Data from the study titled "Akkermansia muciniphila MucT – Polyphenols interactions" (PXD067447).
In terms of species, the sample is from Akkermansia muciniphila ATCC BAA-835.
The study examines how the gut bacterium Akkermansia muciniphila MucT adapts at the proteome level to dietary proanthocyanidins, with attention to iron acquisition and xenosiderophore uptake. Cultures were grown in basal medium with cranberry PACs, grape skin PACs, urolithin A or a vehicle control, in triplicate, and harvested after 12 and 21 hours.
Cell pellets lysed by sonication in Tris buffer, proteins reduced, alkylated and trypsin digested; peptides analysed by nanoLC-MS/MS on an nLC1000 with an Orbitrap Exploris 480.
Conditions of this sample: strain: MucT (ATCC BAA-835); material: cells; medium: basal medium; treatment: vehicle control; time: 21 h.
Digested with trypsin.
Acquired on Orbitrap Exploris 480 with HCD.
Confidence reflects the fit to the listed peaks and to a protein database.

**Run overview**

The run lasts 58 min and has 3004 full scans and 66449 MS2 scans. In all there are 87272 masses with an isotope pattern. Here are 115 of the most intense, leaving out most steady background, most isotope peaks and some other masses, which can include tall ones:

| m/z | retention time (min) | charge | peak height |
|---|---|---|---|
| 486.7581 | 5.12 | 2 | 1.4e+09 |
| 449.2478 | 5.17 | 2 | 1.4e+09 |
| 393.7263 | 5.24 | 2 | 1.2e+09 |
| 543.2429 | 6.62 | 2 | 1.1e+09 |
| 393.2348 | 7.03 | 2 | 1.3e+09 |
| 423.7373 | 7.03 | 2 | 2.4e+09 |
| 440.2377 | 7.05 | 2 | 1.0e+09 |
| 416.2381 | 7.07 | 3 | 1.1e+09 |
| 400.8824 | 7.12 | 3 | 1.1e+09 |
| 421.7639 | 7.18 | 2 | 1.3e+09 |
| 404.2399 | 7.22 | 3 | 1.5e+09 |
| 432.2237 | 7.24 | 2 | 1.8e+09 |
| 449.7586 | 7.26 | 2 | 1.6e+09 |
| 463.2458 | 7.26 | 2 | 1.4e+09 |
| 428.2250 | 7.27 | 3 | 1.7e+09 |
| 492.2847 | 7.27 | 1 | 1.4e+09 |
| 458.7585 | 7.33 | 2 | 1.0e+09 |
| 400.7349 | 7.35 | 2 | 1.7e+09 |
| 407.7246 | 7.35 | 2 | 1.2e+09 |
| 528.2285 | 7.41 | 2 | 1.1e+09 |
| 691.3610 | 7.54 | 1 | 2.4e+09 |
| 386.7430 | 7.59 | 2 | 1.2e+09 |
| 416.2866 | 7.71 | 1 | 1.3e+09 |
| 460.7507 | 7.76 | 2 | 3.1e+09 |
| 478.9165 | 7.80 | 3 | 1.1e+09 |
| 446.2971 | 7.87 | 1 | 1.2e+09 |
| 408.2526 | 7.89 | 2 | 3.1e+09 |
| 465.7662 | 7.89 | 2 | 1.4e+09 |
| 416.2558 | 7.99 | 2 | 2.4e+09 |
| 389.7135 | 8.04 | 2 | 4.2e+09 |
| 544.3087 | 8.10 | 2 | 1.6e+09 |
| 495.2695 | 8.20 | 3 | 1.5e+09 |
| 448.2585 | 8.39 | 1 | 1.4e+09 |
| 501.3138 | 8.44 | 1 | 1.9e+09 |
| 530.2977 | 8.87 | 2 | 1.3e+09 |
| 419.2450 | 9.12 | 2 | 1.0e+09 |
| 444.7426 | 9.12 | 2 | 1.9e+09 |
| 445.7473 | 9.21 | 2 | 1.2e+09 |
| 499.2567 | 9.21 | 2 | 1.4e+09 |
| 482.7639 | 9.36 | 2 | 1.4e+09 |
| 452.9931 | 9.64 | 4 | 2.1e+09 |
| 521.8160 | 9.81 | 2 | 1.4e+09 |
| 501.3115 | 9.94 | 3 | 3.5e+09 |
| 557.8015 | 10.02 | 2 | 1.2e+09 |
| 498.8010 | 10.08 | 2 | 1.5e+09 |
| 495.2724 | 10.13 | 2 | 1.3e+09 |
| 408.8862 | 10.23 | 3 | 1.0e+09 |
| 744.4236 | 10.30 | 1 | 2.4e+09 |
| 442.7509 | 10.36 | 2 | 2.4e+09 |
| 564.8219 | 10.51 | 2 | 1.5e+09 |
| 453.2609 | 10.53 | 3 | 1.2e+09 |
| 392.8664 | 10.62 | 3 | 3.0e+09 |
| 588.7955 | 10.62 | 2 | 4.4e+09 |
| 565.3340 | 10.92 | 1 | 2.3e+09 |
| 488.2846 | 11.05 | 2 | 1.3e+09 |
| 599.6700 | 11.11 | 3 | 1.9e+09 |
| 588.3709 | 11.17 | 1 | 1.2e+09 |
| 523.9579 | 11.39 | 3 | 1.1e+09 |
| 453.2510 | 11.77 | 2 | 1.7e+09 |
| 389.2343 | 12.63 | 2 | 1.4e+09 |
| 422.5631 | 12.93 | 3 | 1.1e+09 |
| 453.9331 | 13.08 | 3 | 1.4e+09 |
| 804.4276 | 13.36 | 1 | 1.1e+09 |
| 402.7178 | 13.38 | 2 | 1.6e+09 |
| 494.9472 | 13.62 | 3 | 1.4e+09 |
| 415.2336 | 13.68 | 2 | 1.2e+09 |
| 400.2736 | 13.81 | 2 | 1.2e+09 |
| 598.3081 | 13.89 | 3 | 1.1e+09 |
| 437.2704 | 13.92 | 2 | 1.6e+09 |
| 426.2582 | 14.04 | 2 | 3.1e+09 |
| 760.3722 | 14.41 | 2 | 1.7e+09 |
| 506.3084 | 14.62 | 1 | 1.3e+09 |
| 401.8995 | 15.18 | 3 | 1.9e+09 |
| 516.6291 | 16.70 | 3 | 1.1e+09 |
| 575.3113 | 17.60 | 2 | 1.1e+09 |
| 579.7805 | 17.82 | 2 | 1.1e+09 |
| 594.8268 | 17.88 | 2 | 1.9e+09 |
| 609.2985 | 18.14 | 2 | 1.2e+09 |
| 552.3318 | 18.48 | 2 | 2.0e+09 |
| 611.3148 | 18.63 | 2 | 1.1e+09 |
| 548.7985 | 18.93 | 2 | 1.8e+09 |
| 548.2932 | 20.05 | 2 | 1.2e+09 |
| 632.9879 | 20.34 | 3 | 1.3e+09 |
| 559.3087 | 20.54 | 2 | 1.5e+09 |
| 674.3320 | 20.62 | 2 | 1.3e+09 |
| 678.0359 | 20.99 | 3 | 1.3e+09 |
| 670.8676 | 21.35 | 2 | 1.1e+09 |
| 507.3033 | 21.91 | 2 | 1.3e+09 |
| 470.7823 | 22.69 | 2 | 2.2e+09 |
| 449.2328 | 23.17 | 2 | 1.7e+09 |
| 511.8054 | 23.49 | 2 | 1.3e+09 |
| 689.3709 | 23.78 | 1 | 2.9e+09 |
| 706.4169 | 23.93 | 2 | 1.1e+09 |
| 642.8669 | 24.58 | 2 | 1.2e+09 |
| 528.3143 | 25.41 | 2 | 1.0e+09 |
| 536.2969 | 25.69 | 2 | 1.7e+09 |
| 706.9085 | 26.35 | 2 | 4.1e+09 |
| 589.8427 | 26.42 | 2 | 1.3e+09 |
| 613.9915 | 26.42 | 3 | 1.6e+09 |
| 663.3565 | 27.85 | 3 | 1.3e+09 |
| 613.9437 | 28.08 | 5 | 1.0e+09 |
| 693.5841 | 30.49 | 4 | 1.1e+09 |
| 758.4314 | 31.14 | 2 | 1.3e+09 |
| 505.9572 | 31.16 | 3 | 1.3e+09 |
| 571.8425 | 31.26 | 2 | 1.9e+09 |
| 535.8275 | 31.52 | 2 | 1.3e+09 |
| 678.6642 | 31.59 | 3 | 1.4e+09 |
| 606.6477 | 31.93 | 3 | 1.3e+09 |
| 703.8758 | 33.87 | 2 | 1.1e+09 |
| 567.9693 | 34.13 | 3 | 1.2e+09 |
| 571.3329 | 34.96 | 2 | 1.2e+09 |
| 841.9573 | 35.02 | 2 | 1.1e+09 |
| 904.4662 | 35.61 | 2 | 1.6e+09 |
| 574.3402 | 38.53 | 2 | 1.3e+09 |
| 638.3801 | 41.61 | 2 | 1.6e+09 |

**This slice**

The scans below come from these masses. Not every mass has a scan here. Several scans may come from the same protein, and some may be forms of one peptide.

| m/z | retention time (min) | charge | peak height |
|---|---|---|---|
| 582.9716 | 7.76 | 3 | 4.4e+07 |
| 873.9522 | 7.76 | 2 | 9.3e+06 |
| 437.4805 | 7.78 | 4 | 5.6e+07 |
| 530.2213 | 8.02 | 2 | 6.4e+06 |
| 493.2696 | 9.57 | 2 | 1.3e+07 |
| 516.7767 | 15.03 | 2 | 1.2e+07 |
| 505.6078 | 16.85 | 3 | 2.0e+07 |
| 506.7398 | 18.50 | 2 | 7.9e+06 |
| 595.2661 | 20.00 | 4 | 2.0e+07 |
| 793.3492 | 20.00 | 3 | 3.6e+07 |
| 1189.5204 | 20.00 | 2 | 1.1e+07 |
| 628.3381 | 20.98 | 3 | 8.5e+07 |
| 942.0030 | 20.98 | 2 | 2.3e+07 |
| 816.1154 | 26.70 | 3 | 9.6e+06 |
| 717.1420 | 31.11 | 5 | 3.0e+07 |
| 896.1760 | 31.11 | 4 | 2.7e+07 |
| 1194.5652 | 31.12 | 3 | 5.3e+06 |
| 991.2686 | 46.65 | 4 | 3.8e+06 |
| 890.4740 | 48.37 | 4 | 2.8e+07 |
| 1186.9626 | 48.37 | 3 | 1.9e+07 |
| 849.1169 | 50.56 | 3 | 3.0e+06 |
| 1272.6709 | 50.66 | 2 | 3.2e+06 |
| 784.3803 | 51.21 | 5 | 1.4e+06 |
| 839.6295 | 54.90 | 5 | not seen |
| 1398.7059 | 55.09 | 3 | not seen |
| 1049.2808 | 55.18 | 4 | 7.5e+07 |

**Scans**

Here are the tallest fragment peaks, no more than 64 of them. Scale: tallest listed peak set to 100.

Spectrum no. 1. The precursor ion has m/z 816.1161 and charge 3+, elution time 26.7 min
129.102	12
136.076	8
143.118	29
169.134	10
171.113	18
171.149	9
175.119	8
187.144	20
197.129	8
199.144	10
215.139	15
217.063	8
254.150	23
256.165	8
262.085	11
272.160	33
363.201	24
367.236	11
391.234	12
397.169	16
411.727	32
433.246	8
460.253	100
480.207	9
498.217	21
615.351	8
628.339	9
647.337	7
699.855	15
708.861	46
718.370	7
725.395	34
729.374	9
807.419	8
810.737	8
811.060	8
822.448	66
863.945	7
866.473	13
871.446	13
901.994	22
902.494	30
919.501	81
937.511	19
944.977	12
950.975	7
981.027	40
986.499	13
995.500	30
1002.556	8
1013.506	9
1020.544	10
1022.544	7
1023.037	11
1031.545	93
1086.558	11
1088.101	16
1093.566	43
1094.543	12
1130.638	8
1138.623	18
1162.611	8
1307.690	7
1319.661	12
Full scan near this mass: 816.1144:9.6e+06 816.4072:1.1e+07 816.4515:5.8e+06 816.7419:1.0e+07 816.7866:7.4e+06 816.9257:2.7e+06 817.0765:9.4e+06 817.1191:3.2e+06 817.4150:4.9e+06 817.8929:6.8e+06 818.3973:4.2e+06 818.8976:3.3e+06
Assignment: GITITSAAVTTNWKQVKNEGISK
Chance of being right: 0.90
Protein: Elongation factor G (fusA, B2UMU2)
Ions assigned: y1-H2O (129.10); a2 (143.12); b2 (171.11); b3-H2O (254.15); b3 (272.16); b4-H2O (367.24); y6 (647.34); y15++ (866.47); y16++ (901.99); y16++ 13C (902.49); y17++ (937.51); y18++ (981.03); y9 (1002.56); y19-H2O++ (1022.54); y19-NH3++ (1023.04); y19++ (1031.55); y20++ (1088.10); y21++ (1138.62)
Another precursor seems to contribute: VVGYITPDDAPPSDTPPPPEVQR, 3+, precursor 816.41. Ions: y1 (175.12); b2 (199.14); b3 (256.17); y5 (628.34); y6 (725.40); y7 (822.45); y8 (919.50); y9 (1020.54); y12 (1319.66)

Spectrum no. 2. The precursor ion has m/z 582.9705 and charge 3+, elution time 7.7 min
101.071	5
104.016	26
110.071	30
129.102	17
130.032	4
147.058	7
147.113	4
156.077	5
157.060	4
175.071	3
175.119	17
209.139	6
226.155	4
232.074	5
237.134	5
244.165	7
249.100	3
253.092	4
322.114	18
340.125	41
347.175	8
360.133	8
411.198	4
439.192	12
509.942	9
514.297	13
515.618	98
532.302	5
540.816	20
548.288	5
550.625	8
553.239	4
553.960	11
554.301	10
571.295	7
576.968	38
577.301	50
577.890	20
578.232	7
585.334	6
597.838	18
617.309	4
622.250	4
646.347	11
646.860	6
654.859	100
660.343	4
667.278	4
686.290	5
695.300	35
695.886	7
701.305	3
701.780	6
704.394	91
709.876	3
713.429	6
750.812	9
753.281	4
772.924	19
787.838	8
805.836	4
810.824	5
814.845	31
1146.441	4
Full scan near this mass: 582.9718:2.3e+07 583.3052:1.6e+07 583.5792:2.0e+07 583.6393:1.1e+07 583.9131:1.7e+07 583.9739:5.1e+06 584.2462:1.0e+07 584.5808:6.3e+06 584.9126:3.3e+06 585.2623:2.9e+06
Assignment: SDHVNNPNRKAPLER
Chance of being right: 0.99
Protein: Elongation factor G (fusA, B2UMU2)
Ions assigned: immonium H (110.07); a2 (175.07); y1 (175.12); int(HV-CO) (209.14); int(HV) (237.13); int(DH) (253.09); b3-H2O (322.11); b3 (340.13); a4 (411.20); b4 (439.19); y4 (514.30); y13+++ (515.62); y9-NH3++ (532.30); y9++ (540.82); b5 (553.24); y14+++ (553.96); parent-H2O+++ (576.97); parent-NH3+++ (577.30); y5 (585.33); y10++ (597.84); b11++ (617.31); y11-NH3++ (646.35); y11++ (654.86); b6 (667.28); y12-NH3++ (695.89); y12++ (704.39); y6 (713.43); y13++ (772.92)

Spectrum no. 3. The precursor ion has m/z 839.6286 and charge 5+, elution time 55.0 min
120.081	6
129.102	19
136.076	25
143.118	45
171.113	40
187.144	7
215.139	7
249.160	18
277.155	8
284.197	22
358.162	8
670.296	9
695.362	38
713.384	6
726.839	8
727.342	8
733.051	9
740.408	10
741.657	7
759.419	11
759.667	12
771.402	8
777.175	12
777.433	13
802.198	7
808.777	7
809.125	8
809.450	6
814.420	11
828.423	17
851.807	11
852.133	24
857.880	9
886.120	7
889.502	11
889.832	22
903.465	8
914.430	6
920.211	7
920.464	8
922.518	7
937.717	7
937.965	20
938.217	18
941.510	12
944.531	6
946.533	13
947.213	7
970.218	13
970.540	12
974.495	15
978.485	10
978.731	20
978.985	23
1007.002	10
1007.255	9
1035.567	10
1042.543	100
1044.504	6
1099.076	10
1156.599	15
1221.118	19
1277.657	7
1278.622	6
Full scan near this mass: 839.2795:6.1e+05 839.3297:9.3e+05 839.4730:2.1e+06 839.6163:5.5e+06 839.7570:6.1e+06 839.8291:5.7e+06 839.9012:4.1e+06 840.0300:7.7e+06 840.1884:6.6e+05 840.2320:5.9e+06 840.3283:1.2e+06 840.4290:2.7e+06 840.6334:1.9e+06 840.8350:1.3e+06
Assignment: AVIYADNDRLGSTYTIEDIPAELKEEAELAYHELVSR
Chance of being right: 0.90
Protein: Elongation factor G (fusA, B2UMU2)
Ions assigned: immonium Y (136.08); a2 (143.12); b2 (171.11); int(TI-CO) (187.14); int(TI) (215.14); int(IY-CO) (249.16); int(IY) (277.16); b3 (284.20); int(IED) (358.16); y18+++ (695.36); y19+++ (733.05); y6 (740.41); y20+++ (771.40); y21+++ (814.42); y14-H2O++ (828.42); y7 (903.47); y8 (974.50); y18++ (1042.54); y19++ (1099.08); y20++ (1156.60); y21++ (1221.12); y22++ (1277.66); b34+++ (1278.62)

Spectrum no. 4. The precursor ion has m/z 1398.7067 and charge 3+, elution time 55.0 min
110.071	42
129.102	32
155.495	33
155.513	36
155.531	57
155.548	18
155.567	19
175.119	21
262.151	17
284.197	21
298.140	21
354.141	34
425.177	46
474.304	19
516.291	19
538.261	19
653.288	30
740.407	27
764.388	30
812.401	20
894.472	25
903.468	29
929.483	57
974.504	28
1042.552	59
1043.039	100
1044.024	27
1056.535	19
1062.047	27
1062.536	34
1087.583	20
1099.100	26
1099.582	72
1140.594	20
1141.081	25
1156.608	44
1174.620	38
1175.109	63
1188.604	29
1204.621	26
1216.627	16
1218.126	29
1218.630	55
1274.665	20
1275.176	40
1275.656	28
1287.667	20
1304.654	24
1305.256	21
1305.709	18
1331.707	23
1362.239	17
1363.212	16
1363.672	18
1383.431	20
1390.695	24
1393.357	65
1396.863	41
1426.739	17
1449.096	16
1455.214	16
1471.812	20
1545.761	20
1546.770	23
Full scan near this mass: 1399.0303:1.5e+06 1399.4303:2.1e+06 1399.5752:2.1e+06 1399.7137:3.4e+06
The same neutral mass as scan 3, at another charge and at about the same time. The peaks in common include that scan's b3, y6, y7, y8, y18++ and y20++.
Assignment: AVIYADNDRLGSTYTIEDIPAELKEEAELAYHELVSR
Chance of being right: 0.90
Protein: Elongation factor G (fusA, B2UMU2)
Ions assigned: immonium H (110.07); y1 (175.12); y2 (262.15); b3 (284.20); int(PAE) (298.14); y4 (474.30); y6 (740.41); y13-H2O++ (764.39); y7 (903.47); y8 (974.50); y18++ (1042.55); y9 (1087.58); y20++ (1156.61); b11 (1188.60); y10 (1216.63); y11 (1287.67); y13 (1545.76); y13 13C (1546.77)

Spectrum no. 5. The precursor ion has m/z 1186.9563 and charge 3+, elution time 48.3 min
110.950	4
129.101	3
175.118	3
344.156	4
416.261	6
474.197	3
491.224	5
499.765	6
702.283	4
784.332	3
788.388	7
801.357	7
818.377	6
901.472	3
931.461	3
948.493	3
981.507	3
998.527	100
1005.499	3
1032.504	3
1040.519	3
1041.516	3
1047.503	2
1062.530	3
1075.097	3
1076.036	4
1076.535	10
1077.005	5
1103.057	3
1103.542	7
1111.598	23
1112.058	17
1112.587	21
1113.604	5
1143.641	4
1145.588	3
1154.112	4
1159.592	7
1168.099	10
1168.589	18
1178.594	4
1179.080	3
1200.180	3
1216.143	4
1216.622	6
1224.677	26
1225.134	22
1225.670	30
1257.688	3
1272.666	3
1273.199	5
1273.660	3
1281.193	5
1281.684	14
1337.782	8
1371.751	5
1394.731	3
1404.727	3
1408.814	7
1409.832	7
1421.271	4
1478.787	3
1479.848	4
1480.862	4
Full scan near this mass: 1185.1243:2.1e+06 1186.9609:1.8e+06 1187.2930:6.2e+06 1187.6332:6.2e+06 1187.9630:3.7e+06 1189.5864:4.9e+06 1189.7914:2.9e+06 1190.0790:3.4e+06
Assignment: TGANFNNVLDDIHNKLGANAAAILIPIGAEDQLR
Chance of being right: 0.90
Protein: Elongation factor G (fusA, B2UMU2)
Ions assigned: y1 (175.12); b4 (344.16); y3 (416.26); b5-NH3 (474.20); b5 (491.22); y9++ (499.77); b7-NH3 (702.28); y7 (788.39); b8-NH3 (801.36); b8 (818.38); y8 (901.47); b9 (931.46); y9-NH3 (981.51); y9 (998.53); b20++ (1040.52); b21++ (1076.04); b21++ 13C (1076.54); y10 (1111.60); b23-NH3++ (1159.59); b23++ (1168.10); y11 (1224.68); y11 13C (1225.67); b25-NH3++ (1272.67); y12 (1337.78); y13 (1408.81); y14 (1479.85); y14 13C (1480.86)

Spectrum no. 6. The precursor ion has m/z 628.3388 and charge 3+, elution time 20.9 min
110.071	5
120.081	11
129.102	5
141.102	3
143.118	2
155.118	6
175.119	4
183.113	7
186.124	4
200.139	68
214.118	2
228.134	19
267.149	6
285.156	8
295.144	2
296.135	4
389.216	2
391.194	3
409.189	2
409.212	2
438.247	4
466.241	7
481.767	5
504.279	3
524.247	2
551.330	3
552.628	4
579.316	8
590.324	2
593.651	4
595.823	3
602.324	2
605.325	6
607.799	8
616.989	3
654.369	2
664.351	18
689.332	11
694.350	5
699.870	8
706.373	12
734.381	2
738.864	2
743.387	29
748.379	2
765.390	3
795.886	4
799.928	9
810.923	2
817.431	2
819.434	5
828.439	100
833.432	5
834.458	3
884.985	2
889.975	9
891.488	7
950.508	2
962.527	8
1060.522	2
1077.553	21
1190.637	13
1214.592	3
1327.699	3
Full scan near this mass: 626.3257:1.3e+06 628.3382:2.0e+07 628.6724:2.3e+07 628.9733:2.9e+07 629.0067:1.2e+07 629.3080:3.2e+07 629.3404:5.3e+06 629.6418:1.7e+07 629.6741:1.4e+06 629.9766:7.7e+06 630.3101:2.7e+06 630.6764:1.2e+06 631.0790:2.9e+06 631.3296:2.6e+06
Assignment: NIGISAHIDAGKTTLSER
Chance of being right: 0.99
Protein: Elongation factor G (fusA, B2UMU2)
Ions assigned: immonium H (110.07); y1 (175.12); int(GK) (186.12); a2 (200.14); b2 (228.13); b3 (285.16); int(SAH) (296.14); y3 (391.19); y9++ (481.77); y4 (504.28); y16+++ (552.63); y17+++ (590.32); y11++ (595.82); y5 (605.33); y12++ (664.35); y13++ (699.87); y6 (706.37); y14-H2O++ (734.38); y14++ (743.39); y15++ (799.93); y16-H2O++ (819.43); y16++ (828.44); y17++ (884.99); y8 (891.49); y9 (962.53); y10-NH3 (1060.52); y10 (1077.55); y11 (1190.64); y12 (1327.70)
Another precursor seems to contribute: FFNVYGPNEYHKGGQK, 3+, precursor 628.97. Ions: b2 (295.14); y4 (389.22); b3 (409.19); y6 (654.37); y7 (817.43); y11 (1214.59)

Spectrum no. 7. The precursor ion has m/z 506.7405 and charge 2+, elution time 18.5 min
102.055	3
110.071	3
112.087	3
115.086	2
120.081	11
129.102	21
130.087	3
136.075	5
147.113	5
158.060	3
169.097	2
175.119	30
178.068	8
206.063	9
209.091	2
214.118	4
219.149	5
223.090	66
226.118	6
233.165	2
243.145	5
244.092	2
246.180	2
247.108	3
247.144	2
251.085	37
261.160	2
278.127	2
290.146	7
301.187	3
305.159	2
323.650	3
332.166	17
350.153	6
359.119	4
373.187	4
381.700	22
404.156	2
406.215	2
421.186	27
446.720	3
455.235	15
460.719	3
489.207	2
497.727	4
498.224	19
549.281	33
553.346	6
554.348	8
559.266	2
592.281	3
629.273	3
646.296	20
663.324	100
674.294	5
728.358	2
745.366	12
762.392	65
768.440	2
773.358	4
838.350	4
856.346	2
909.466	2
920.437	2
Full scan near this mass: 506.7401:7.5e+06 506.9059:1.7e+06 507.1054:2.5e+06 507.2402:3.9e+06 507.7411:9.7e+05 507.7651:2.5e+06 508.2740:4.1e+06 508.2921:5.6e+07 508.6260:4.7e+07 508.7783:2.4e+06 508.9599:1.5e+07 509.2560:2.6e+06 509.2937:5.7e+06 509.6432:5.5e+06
Assignment: CFVNKMDR
Chance of being right: 0.99
Protein: Elongation factor G (fusA, B2UMU2)
Ions assigned: immonium R-NH3 (112.09); immonium F (120.08); y1 (175.12); int(VN) (214.12); int(FV-CO) (219.15); a2 (223.09); int(NK) (243.15); int(FV) (247.14); b2 (251.09); y2 (290.15); y5-NH3++ (323.65); y5++ (332.17); b3 (350.15); y6-NH3++ (373.19); y6++ (381.70); y3-NH3 (404.16); y3 (421.19); y7-NH3++ (446.72); y7++ (455.24); parent-NH3++ (498.22); y4 (549.28); y5-NH3 (646.30); y5 (663.32); y6-NH3 (745.37); y6 (762.39); y7 (909.47)

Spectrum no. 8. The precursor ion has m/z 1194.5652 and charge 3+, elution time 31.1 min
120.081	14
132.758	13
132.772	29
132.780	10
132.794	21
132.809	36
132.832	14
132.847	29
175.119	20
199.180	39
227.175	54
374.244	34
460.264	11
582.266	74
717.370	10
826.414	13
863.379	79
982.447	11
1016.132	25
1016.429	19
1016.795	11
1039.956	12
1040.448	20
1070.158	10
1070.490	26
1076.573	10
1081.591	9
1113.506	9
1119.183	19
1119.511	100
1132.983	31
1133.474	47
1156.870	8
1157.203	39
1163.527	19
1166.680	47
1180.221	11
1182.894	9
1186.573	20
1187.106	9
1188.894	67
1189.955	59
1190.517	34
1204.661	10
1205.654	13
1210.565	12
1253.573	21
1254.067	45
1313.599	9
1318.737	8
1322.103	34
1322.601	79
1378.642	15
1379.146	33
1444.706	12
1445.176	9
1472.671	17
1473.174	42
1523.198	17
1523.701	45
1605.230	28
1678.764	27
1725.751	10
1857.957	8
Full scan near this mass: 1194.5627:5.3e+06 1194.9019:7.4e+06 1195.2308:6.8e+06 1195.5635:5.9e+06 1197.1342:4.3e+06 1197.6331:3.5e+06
Assignment: ILFYTGMIHKIGETHDGSTTTDWMEQERER
Chance of being right: 0.99
Protein: Elongation factor G (fusA, B2UMU2)
Ions assigned: immonium F (120.08); y1 (175.12); a2 (199.18); b2 (227.18); b3 (374.24); y3 (460.26); y8++ (582.27); y5 (717.37); b7 (826.41); y14++ (863.38); y17++ (1039.96); y27+++ (1070.16); y27+++ 13C (1070.49); b9 (1076.57); y28+++ (1119.18); y19++ (1132.98); y19++ 13C (1133.47); y29+++ (1156.87); y8 (1163.53); parent-NH3+++ (1188.89); b10 (1204.66); b10 13C (1205.65); y21++ (1253.57); y21++ 13C (1254.07); y22-NH3++ (1313.60); y22++ (1322.10); y22++ 13C (1322.60); y23++ (1378.64); y23++ 13C (1379.15); y25++ (1472.67); y25++ 13C (1473.17); y26++ (1523.20); y26++ 13C (1523.70); y14 (1725.75)

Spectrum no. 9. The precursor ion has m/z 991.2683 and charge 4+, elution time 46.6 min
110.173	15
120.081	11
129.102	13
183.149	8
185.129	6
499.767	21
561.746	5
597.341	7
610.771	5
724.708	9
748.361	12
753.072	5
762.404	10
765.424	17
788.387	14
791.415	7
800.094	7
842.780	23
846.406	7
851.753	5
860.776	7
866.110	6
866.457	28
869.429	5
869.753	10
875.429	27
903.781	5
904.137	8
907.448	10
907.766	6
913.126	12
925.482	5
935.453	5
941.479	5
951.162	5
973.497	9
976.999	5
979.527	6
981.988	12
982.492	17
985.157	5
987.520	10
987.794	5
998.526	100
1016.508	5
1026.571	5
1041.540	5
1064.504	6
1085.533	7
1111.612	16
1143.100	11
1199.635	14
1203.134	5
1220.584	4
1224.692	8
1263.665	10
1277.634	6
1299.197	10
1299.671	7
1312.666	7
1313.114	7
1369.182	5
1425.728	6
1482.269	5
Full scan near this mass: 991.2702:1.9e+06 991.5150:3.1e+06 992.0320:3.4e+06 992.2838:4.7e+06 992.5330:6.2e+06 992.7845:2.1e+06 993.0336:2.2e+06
Assignment: MDRTGANFNNVLDDIHNKLGANAAAILIPIGAEDQLR with an M+1 precursor
Chance of being right: 0.60
Alternative assignments: another sequence or form - 0.40
Protein: Elongation factor G (fusA, B2UMU2), if the peptide is right
Ions assigned: immonium F (120.08); y9++ (499.77); b11++ (610.77); y7 (788.39); b24+++ (851.75); b25+++ (875.43); b26+++ (913.13); y9 (998.53); y10 (1111.61); y11 (1224.69); b26++ (1369.18); b27++ (1425.73); b28++ (1482.27)

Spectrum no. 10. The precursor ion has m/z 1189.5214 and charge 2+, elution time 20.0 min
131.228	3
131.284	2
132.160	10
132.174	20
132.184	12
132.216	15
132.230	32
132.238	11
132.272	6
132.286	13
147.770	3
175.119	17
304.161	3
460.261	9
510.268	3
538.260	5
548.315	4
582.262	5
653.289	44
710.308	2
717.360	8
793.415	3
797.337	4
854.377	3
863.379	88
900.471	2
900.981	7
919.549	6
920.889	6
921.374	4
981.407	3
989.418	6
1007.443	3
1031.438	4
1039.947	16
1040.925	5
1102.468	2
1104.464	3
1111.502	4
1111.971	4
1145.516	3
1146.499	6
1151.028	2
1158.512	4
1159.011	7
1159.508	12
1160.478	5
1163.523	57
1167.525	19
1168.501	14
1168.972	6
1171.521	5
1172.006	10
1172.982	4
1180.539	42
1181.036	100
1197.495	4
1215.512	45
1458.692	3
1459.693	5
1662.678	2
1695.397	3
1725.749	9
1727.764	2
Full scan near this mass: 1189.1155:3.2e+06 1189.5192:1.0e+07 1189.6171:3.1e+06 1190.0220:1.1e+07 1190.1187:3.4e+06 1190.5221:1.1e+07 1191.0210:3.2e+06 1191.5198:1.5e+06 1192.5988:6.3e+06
Against scan 8, the neutral mass is about 1203.65 Da lighter. Recurring here: that scan's y1, y3, y5, y8, y14, y14++ and y17++.
Assignment: IGETHDGSTTTDWMEQERER
Chance of being right: 0.99
Protein: Elongation factor G (fusA, B2UMU2)
Ions assigned: y1 (175.12); y2 (304.16); y3 (460.26); a5 (510.27); b5 (538.26); b6 (653.29); b7 (710.31); y5 (717.36); b8 (797.34); y14-H2O++ (854.38); y14++ (863.38); y15++ (920.89); y16++ (989.42); y17-NH3++ (1031.44); y17++ (1039.95); b19++ (1102.47); y18++ (1104.46); y8-H2O (1145.52); y8-NH3 (1146.50); y8 (1163.52); b12-H2O (1197.50); b12 (1215.51); y14 (1725.75)

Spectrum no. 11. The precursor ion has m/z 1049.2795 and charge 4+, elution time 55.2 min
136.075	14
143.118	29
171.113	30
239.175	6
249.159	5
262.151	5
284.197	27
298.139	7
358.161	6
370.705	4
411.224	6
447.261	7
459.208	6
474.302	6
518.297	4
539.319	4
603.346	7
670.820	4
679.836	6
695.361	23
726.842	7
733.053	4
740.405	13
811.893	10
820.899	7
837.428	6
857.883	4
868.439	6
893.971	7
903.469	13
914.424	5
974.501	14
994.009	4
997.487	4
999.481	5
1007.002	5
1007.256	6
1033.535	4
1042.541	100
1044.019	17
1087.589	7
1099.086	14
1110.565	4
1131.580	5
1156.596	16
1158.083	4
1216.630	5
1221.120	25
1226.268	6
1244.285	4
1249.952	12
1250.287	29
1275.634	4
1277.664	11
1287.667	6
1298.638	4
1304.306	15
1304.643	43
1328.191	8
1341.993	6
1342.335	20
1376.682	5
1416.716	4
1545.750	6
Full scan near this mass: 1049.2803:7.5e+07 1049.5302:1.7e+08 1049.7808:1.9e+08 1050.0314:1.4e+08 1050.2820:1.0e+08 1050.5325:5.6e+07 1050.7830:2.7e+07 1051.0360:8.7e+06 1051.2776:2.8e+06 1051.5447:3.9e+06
Same neutral mass as scan 4, in a different charge state and at about the same time. Shared peaks include that scan's y7, y8, y9, y10, y11, y13, y18++ and y20++.
Assignment: AVIYADNDRLGSTYTIEDIPAELKEEAELAYHELVSR
Chance of being right: 0.99
Protein: Elongation factor G (fusA, B2UMU2)
Ions assigned: immonium Y (136.08); a2 (143.12); b2 (171.11); y2 (262.15); b3 (284.20); int(PAE) (298.14); int(IED) (358.16); y6++ (370.71); int(IPAE) (411.22); b4 (447.26); int(TIED) (459.21); y4 (474.30); b5 (518.30); int(PAELK) (539.32); y5 (603.35); b13-H2O++ (679.84); y18+++ (695.36); y19+++ (733.05); y6 (740.41); b15-H2O++ (811.89); b15++ (820.90); y14++ (837.43); b16-H2O++ (868.44); y15++ (893.97); y7 (903.47); y8 (974.50); y17++ (994.01); b18++ (999.48); y18-H2O++ (1033.54); y18++ (1042.54); y9 (1087.59); y19++ (1099.09); b10 (1131.58); y20++ (1156.60); y10 (1216.63); y21++ (1221.12); y32+++ (1226.27); y33+++ (1249.95); y33+++ 13C (1250.29); b12 (1275.63); y22++ (1277.66); y11 (1287.67); y34+++ (1304.31); y34+++ 13C (1304.64); y23++ (1328.19); y35+++ (1341.99); y35+++ 13C (1342.34); b13 (1376.68); y12 (1416.72); y13 (1545.75)

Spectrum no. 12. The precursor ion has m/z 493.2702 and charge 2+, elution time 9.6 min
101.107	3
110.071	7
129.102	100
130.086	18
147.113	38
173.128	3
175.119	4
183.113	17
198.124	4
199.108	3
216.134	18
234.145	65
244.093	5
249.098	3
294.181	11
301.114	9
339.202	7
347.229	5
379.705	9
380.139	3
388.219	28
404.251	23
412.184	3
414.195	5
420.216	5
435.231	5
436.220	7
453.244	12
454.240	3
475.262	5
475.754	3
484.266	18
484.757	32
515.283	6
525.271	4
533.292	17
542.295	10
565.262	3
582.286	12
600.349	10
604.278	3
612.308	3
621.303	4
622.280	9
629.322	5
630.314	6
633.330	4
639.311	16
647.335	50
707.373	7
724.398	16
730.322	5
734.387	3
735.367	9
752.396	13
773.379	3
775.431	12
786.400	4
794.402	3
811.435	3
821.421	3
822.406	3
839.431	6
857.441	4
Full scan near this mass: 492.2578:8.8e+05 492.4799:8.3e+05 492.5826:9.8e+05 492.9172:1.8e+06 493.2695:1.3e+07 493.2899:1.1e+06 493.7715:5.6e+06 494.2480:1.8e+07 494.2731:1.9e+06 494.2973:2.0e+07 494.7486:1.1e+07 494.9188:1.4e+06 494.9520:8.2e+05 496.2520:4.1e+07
Assignment: [Gln->pyro-Glu]-QVKNEGISK
Chance of being right: 0.99
Protein: Elongation factor G (fusA, B2UMU2)
Ions assigned: immonium K (101.11); y1-H2O (129.10); y1-NH3 (130.09); y1 (147.11); a2 (183.11); y2-H2O (216.13); y2 (234.15); int(NE) (244.09); int(NEG) (301.11); b3 (339.20); y3 (347.23); y7-NH3++ (379.71); y7++ (388.22); y4 (404.25); int(NEGI) (414.20); b8++ (420.22); b4-H2O (435.23); b4-NH3 (436.22); b4 (453.24); parent-H2O++ (484.27); parent-NH3++ (484.76); y5-H2O (515.28); y5 (533.29); b5-NH3 (565.26); b5 (582.29); b6-H2O (621.30); b6-NH3 (622.28); y6-H2O (629.32); y6-NH3 (630.31); b6 (639.31); y6 (647.34); a7 (724.40); b7-H2O (734.39); b7-NH3 (735.37); b7 (752.40); y7 (775.43); a8 (811.44); b8-H2O (821.42); b8-NH3 (822.41); b8 (839.43)

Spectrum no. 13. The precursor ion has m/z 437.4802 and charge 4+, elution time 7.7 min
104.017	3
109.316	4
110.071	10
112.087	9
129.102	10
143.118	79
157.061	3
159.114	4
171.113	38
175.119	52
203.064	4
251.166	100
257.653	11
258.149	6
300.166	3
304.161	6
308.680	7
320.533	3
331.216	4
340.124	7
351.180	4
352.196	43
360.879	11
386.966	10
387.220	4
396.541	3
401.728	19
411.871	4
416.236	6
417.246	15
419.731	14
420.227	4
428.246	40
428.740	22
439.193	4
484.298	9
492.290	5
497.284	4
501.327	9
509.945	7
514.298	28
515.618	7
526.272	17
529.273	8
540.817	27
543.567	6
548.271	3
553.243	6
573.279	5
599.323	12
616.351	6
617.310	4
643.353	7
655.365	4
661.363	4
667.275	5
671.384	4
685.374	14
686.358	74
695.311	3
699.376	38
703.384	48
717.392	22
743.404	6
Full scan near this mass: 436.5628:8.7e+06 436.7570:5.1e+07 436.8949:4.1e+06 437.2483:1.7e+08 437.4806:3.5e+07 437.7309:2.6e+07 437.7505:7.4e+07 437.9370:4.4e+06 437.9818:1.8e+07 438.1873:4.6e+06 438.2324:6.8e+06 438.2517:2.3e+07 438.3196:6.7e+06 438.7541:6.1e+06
Same neutral mass as scan 2, at another charge and at about the same time. The peaks in common include that scan's b4, b5, b6, b11++, y1, y4, y9++ and y13+++.
Assignment: SDHVNNPNRKAPLER
Chance of being right: 0.99
Protein: Elongation factor G (fusA, B2UMU2)
Ions assigned: immonium H (110.07); immonium R-NH3 (112.09); y1 (175.12); b2 (203.06); y4++ (257.65); y2 (304.16); b3 (340.12); int(HVN) (351.18); y9+++ (360.88); y13++++ (386.97); y13++++ 13C (387.22); b11+++ (411.87); y3 (417.25); b4 (439.19); y8++ (492.29); y4 (514.30); y13+++ (515.62); y9++ (540.82); b5 (553.24); b10-NH3++ (573.28); b11++ (617.31); b6 (667.28)
Another precursor seems to contribute: AVSDAVRR, 2+, precursor 437.25. Ions: b2 (171.11); y4 (501.33); y5 (616.35); b7 (699.38); y6 (703.38)

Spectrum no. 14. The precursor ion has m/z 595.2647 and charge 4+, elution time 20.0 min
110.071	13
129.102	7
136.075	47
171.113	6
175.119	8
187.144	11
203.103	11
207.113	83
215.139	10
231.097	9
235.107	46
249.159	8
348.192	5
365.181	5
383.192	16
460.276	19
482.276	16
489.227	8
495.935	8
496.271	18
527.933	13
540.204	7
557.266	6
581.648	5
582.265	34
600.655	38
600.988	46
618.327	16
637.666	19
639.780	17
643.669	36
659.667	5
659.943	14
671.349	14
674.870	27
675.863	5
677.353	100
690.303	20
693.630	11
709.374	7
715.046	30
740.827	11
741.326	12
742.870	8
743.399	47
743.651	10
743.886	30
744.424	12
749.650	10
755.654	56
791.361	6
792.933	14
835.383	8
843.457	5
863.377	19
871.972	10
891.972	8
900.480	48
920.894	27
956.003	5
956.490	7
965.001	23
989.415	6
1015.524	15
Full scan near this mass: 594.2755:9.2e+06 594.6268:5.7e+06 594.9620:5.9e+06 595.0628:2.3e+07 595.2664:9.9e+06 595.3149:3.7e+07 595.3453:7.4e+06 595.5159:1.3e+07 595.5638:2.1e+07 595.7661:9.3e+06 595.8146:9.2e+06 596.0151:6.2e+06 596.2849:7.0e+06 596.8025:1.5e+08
Same neutral mass as scan 10, at another charge and at about the same time. Shared peaks include scan 10's y1, y14++, y15++ and y16++.
Assignment: IGETHDGSTTTDWMEQERER
Chance of being right: 0.99
Protein: Elongation factor G (fusA, B2UMU2)
Ions assigned: immonium H (110.07); b2 (171.11); y1 (175.12); b4-H2O (383.19); y7++ (489.23); y8++ (582.27); y9++ (639.78); y16+++ (659.94); y10++ (690.30); y17+++ (693.63); y11++ (740.83); y11++ 13C (741.33); y19+++ (755.65); y14++ (863.38); y15++ (920.89); y16++ (989.42)

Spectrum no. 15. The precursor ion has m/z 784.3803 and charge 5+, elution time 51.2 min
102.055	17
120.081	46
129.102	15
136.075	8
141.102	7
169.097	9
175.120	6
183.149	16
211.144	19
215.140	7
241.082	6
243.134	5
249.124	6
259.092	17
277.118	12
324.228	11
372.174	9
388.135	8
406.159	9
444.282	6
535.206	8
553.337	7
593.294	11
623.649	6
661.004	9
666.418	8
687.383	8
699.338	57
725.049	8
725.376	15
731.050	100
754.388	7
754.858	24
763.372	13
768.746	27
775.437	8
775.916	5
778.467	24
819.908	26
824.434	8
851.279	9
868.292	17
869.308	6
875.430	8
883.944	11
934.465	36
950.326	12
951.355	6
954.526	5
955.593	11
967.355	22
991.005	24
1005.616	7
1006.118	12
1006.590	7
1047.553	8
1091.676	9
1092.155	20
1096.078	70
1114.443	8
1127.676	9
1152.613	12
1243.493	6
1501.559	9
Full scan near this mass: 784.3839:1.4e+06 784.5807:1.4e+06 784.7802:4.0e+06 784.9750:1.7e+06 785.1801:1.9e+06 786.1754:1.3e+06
Assignment: no confident match

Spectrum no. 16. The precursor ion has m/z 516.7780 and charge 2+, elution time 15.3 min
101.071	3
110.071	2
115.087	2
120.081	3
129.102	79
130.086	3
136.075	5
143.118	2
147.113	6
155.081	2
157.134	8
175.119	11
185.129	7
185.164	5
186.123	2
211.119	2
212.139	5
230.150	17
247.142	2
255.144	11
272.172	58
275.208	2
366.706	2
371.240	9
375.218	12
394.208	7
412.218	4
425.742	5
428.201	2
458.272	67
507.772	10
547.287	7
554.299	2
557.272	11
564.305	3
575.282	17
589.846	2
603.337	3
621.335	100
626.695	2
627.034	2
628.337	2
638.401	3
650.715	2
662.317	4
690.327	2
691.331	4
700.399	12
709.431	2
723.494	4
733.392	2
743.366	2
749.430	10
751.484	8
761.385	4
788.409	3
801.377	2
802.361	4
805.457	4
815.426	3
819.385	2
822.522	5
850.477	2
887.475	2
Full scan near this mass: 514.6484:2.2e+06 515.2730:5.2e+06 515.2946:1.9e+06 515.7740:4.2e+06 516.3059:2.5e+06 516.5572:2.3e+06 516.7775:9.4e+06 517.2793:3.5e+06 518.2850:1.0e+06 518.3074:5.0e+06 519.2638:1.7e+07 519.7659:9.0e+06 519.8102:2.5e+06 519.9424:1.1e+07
Assignment: [Gln->pyro-Glu]-QATKYSVPR
Chance of being right: 0.99
Protein: Elongation factor G (fusA, B2UMU2)
Ions assigned: immonium Q (101.07); immonium Y (136.08); a2 (155.08); y1 (175.12); int(TK-H2O) (212.14); int(TK) (230.15); y2-NH3 (255.14); y2 (272.17); y6-NH3++ (366.71); y3 (371.24); y6++ (375.22); b4-H2O (394.21); b4 (412.22); y7++ (425.74); y4 (458.27); parent-H2O++ (507.77); a5 (547.29); b5-H2O (557.27); b5 (575.28); y5 (621.34); b6 (662.32); a7 (733.39); b7-H2O (743.37); y6 (749.43); b7 (761.39); y7 (850.48)
Another precursor seems to contribute: LAAVTRPLLPSKDPAQEKK, 4+, precursor 516.31. Ions: y1 (147.11); b2 (185.13); y2 (275.21); y6 (700.40); b7 (709.43); y7 (815.43); b8 (822.52)

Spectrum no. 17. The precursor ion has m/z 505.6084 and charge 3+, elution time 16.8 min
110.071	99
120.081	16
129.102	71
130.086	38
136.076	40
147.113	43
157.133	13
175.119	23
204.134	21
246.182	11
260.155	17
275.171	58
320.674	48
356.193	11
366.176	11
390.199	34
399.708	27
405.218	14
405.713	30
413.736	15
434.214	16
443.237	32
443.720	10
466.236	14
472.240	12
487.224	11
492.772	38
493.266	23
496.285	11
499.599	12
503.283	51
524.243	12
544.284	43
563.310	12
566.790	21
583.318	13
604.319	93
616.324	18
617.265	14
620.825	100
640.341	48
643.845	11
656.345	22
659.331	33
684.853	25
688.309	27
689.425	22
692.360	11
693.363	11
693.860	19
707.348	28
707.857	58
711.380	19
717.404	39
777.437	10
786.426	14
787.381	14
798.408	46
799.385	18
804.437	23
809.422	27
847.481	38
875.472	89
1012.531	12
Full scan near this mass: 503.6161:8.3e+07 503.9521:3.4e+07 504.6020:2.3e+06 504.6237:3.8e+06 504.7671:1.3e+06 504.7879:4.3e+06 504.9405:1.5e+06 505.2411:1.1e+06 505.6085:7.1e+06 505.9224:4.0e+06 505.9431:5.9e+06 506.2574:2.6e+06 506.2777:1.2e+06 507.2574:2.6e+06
Assignment: YRNIGISAHIDAGK
Chance of being right: 0.99
Protein: Elongation factor G (fusA, B2UMU2)
Ions assigned: immonium H (110.07); y1-H2O (129.10); y1-NH3 (130.09); immonium Y (136.08); y1 (147.11); y2 (204.13); y3 (275.17); y6++ (320.67); y7++ (356.19); int(HID) (366.18); y4 (390.20); y8++ (399.71); b3 (434.21); parent-H2O+++ (499.60); y5 (503.28); b10++ (563.31); b5 (604.32); b11++ (620.83); y6 (640.34); b12++ (656.35); b13++ (684.85); y7-H2O (693.36); y7 (711.38); b6 (717.40); b7-H2O (786.43); y8 (798.41); b7 (804.44); a8 (847.48); b8 (875.47); b9 (1012.53)
Another precursor seems to contribute: TPDRLPEYTGNPR, 3+, precursor 505.92. Ions: y1 (175.12); y4 (443.24); y5 (544.28); b5 (583.32); y6 (707.35)

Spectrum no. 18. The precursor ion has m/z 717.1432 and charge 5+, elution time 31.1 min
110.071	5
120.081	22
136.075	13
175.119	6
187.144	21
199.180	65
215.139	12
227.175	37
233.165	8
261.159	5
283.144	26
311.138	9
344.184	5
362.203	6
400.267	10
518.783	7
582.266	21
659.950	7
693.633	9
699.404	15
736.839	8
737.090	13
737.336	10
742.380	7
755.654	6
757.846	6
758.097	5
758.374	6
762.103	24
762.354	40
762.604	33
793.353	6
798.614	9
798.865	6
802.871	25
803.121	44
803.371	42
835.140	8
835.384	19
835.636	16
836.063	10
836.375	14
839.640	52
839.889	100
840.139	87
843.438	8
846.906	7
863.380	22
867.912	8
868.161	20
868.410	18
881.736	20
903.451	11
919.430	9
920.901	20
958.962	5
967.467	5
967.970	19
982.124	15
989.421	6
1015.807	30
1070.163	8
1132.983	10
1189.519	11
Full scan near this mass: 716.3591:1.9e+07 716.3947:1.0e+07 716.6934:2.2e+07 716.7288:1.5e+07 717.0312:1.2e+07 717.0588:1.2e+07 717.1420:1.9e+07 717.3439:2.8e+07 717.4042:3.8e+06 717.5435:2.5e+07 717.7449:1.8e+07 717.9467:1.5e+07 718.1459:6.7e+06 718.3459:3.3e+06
The same neutral mass as scan 8, at another charge and at about the same time. Recurring here: scan 8's b2, y1, y8++, y14++, y19++ and y27+++.
Assignment: ILFYTGMIHKIGETHDGSTTTDWMEQERER
Chance of being right: 0.99
Protein: Elongation factor G (fusA, B2UMU2)
Ions assigned: immonium H (110.07); immonium F (120.08); immonium Y (136.08); y1 (175.12); a2 (199.18); b2 (227.18); y8++ (582.27); y16+++ (659.95); y17+++ (693.63); y19+++ (755.65); y20+++ (793.35); y21+++ (836.06); y14++ (863.38); y22+++ (881.74); y23+++ (919.43); y15++ (920.90); y25+++ (982.12); y16++ (989.42); y26+++ (1015.81); y27+++ (1070.16); y19++ (1132.98); y20++ (1189.52)

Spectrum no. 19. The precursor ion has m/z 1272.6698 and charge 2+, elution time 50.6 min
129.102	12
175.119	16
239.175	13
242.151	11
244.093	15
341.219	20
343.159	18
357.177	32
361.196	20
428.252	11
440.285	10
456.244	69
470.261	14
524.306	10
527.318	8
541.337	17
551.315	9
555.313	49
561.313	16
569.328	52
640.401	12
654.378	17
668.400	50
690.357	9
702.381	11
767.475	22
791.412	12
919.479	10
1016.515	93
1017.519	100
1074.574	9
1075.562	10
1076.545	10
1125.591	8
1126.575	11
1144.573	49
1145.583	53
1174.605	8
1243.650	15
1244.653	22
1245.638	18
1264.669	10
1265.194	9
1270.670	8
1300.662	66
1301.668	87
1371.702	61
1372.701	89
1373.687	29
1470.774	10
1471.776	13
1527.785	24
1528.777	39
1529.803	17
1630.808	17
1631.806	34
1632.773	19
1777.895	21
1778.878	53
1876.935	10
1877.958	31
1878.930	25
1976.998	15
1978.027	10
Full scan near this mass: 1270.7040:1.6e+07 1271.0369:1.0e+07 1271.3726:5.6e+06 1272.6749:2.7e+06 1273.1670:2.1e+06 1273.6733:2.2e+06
Assignment: VLDGAIVVFCGVAGVQPQTETVWR
Chance of being right: 0.99
Protein: Elongation factor G (fusA, B2UMU2)
Ions assigned: y1 (175.12); int(GAI) (242.15); int(DGA) (244.09); int(GAIV) (341.22); int(LDGA) (357.18); y2 (361.20); a5 (428.25); b5 (456.24); a6 (541.34); b6-H2O (551.32); y4 (561.31); b6 (569.33); a7 (640.40); b7 (668.40); y5 (690.36); b8 (767.48); y6 (791.41); y7 (919.48); y8 (1016.52); y8 13C (1017.52); b11 (1074.57); y9-H2O (1126.58); y9 (1144.57); y9 13C (1145.58); y10 (1243.65); b13 (1244.65); y11 (1300.66); b14 (1301.67); y12 (1371.70); y12 13C (1372.70); y13 (1470.77); y13 13C (1471.78); y14 (1527.79); y14 13C (1528.78); y15 (1630.81); y16 (1777.90); y17 (1876.94)

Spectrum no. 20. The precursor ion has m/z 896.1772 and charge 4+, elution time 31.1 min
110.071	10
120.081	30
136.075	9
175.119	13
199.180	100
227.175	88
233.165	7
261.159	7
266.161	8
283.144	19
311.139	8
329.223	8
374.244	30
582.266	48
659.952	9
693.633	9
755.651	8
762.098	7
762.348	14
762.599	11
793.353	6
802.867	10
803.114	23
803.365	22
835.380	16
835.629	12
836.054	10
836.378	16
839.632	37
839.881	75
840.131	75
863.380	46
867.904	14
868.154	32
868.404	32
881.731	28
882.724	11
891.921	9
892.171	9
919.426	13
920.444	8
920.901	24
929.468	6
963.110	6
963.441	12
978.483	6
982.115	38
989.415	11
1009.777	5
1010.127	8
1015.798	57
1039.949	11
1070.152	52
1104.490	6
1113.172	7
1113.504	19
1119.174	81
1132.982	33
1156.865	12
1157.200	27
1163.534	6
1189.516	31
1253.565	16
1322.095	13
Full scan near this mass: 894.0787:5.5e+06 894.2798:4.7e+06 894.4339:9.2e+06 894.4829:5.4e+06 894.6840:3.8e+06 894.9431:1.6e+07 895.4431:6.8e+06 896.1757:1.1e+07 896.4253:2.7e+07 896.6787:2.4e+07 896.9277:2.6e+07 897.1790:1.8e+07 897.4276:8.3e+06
Same neutral mass as scan 18, in a different charge state and at about the same time. Shared peaks include that scan's y20++, y20+++, y21+++, y22+++, y23+++, y25+++, y26+++ and y27+++.
Assignment: ILFYTGMIHKIGETHDGSTTTDWMEQERER
Chance of being right: 0.99
Protein: Elongation factor G (fusA, B2UMU2)
Ions assigned: immonium H (110.07); immonium F (120.08); immonium Y (136.08); y1 (175.12); a2 (199.18); b2 (227.18); int(LF-CO) (233.17); int(LF) (261.16); int(HK) (266.16); int(FY-CO) (283.14); int(FY) (311.14); b3 (374.24); y8++ (582.27); y16+++ (659.95); y17+++ (693.63); y19+++ (755.65); y20+++ (793.35); y27++++ (802.87); y27++++ 13C (803.11); y27++++ 13C2 (803.37); y21+++ (836.05); y28++++ (839.63); y28++++ 13C (839.88); y28++++ 13C2 (840.13); y14++ (863.38); y29++++ (867.90); y29++++ 13C (868.15); y29++++ 13C2 (868.40); y22+++ (881.73); parent-NH3++++ (891.92); parent-NH3++++ 13C (892.17); y23+++ (919.43); y15++ (920.90); y24+++ (963.11); y24+++ 13C (963.44); y25+++ (982.12); y16++ (989.42); y26+++ (1015.80); y17++ (1039.95); y27+++ (1070.15); y28+++ (1119.17); y19++ (1132.98); y29+++ (1156.87); y29+++ 13C (1157.20); y8 (1163.53); y20++ (1189.52); y21++ (1253.57); y22++ (1322.10)

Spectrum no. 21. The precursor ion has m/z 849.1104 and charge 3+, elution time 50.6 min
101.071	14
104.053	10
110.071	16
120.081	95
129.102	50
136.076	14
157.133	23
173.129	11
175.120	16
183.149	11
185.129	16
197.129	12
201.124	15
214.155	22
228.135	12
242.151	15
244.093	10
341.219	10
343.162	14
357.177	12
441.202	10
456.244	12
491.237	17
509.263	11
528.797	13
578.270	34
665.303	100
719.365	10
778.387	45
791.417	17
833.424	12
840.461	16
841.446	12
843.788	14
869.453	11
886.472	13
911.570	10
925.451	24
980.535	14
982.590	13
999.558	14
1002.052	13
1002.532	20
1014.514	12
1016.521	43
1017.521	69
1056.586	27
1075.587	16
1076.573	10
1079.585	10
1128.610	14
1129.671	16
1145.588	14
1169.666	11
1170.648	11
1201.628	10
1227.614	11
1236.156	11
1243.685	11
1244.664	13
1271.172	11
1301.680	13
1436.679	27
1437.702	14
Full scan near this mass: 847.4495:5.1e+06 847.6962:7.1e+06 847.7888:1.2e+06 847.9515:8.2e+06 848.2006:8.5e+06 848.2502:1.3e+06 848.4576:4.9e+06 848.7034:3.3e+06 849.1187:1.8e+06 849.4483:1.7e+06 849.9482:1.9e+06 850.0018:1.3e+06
Assignment: VLDGAIVVFCGVAGVQ[Deamidated]PQTETVWR
Chance of being right: 0.30
Alternative assignments: VLDGAIVVFCGVAGVQPQTETVWR with an M+1 precursor - 0.10; another sequence or form - 0.60
The 1 Da shift has two readings: isotope or deamidation.
Protein: Elongation factor G (fusA, B2UMU2), if the peptide is right
Ions assigned for the leading candidate: immonium Q (101.07); immonium F (120.08); y1 (175.12); b5 (456.24); y22+++ (778.39); y6 (791.42); y8 (1016.52); y10-NH3 (1227.61); b13 (1244.66); b14 (1301.68)

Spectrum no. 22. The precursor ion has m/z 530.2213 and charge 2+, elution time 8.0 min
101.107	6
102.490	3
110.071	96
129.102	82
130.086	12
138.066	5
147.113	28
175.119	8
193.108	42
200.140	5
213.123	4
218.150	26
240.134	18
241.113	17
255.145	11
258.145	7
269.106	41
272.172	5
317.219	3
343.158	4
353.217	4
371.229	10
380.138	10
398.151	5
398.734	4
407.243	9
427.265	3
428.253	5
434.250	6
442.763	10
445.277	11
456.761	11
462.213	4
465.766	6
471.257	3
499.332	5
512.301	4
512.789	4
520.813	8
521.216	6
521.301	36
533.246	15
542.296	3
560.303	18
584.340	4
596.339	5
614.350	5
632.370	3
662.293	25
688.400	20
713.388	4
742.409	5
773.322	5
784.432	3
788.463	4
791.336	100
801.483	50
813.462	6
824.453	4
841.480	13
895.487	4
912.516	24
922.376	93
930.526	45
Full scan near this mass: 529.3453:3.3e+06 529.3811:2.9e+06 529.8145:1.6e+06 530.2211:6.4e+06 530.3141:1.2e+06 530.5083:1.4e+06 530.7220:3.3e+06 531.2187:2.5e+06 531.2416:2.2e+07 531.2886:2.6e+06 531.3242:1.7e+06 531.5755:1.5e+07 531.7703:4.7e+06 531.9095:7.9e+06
Assignment: HMEEACSPR
Chance of being right: 0.99
Protein: Putative glucose-6-phosphate 1-epimerase (Amuc_1261, B2URK1)
Ions assigned: immonium H (110.07); y1 (175.12); a2 (241.11); y2-NH3 (255.15); b2 (269.11); y2 (272.17); b3-H2O (380.14); b3 (398.15); y4 (462.21); parent-H2O++ (521.22); y5 (533.25); y6 (662.29); y7-H2O (773.32); y7 (791.34); y8 (922.38)

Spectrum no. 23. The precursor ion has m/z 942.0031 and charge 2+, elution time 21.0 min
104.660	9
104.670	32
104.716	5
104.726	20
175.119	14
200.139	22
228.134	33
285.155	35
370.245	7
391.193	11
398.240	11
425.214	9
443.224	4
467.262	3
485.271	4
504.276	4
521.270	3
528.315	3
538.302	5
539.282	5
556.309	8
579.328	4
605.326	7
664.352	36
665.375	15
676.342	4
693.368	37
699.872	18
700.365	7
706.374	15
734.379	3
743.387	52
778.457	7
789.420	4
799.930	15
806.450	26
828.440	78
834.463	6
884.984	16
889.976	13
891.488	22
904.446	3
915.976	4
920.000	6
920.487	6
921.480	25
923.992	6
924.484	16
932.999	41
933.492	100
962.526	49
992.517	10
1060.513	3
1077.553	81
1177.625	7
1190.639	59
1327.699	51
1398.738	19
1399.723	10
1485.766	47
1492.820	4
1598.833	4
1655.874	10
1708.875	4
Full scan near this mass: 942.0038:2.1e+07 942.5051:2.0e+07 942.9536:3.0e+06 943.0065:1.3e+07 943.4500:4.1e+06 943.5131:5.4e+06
Same neutral mass as scan 6, at another charge and at about the same time. Shared peaks include scan 6's y11, y12, y12++, y13++, y14++, y15++, y16++ and y17++.
Assignment: NIGISAHIDAGKTTLSER
Chance of being right: 0.99
Protein: Elongation factor G (fusA, B2UMU2)
Ions assigned: y1 (175.12); a2 (200.14); b2 (228.13); b3 (285.16); a4 (370.25); y3 (391.19); b4 (398.24); b5-H2O (467.26); b5 (485.27); y4 (504.28); a6 (528.32); b6-H2O (538.30); y10++ (539.28); b6 (556.31); y5 (605.33); y12++ (664.35); a7 (665.38); b7-NH3 (676.34); b7 (693.37); y13++ (699.87); y6 (706.37); y14-H2O++ (734.38); y14++ (743.39); a8 (778.46); b8-NH3 (789.42); y15++ (799.93); b8 (806.45); y16++ (828.44); y7 (834.46); y17++ (884.98); y8 (891.49); b9-NH3 (904.45); b9 (921.48); parent-H2O++ (933.00); parent-NH3++ (933.49); y9 (962.53); b10 (992.52); y10 (1077.55); b12 (1177.63); y11 (1190.64); y12 (1327.70); y13 (1398.74); y14 (1485.77); b15 (1492.82); y16 (1655.87); b17 (1708.88)

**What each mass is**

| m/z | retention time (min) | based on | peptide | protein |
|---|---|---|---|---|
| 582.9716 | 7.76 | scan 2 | SDHVNNPNRKAPLER | fusA |
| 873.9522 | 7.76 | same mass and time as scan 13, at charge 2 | SDHVNNPNRKAPLER | fusA |
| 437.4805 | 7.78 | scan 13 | SDHVNNPNRKAPLER | fusA |
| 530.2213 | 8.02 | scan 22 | HMEEACSPR | Putative glucose-6-phosphate 1-epimerase (B2URK1) |
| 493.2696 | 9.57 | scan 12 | [Gln->pyro-Glu]-QVKNEGISK | fusA |
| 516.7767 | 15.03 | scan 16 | [Gln->pyro-Glu]-QATKYSVPR | fusA |
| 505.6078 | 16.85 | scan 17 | YRNIGISAHIDAGK | fusA |
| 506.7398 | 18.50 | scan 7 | CFVNKMDR | fusA |
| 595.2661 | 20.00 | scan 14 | IGETHDGSTTTDWMEQERER | fusA |
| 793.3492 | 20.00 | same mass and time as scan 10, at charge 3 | IGETHDGSTTTDWMEQERER | fusA |
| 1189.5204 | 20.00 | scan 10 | IGETHDGSTTTDWMEQERER | fusA |
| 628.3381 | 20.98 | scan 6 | NIGISAHIDAGKTTLSER | fusA |
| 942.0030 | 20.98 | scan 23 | NIGISAHIDAGKTTLSER | fusA |
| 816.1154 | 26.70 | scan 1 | GITITSAAVTTNWKQVKNEGISK | fusA |
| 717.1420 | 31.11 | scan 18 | ILFYTGMIHKIGETHDGSTTTDWMEQERER | fusA |
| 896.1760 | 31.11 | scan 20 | ILFYTGMIHKIGETHDGSTTTDWMEQERER | fusA |
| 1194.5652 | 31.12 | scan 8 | ILFYTGMIHKIGETHDGSTTTDWMEQERER | fusA |
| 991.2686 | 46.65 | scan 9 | MDRTGANFNNVLDDIHNKLGANAAAILIPIGAEDQLR with an M+1 precursor (uncertain) | fusA, if the peptide is right |
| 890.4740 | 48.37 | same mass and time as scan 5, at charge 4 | TGANFNNVLDDIHNKLGANAAAILIPIGAEDQLR | fusA |
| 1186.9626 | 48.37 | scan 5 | TGANFNNVLDDIHNKLGANAAAILIPIGAEDQLR | fusA |
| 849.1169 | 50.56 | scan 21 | VLDGAIVVFCGVAGVQ[Deamidated]PQTETVWR (only a guess) | fusA, if the peptide is right |
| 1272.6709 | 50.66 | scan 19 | VLDGAIVVFCGVAGVQPQTETVWR | fusA |
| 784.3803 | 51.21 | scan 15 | unknown | - |
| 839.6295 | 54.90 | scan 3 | AVIYADNDRLGSTYTIEDIPAELKEEAELAYHELVSR | fusA |
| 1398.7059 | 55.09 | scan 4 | AVIYADNDRLGSTYTIEDIPAELKEEAELAYHELVSR | fusA |
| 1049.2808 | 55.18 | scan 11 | AVIYADNDRLGSTYTIEDIPAELKEEAELAYHELVSR | fusA |

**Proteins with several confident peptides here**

- Scans 1, 2, 3, 4, 5, 6, 7, 8, 10, 11, 12, 13, 14, 16, 17, 18, 19, 20 and 23: 12 peptides of Elongation factor G (fusA, B2UMU2). These scans cover residues 2-89, 119-151, 153-194 and 204-240 of its 715 residues. Scans 9 and 21 may belong here too.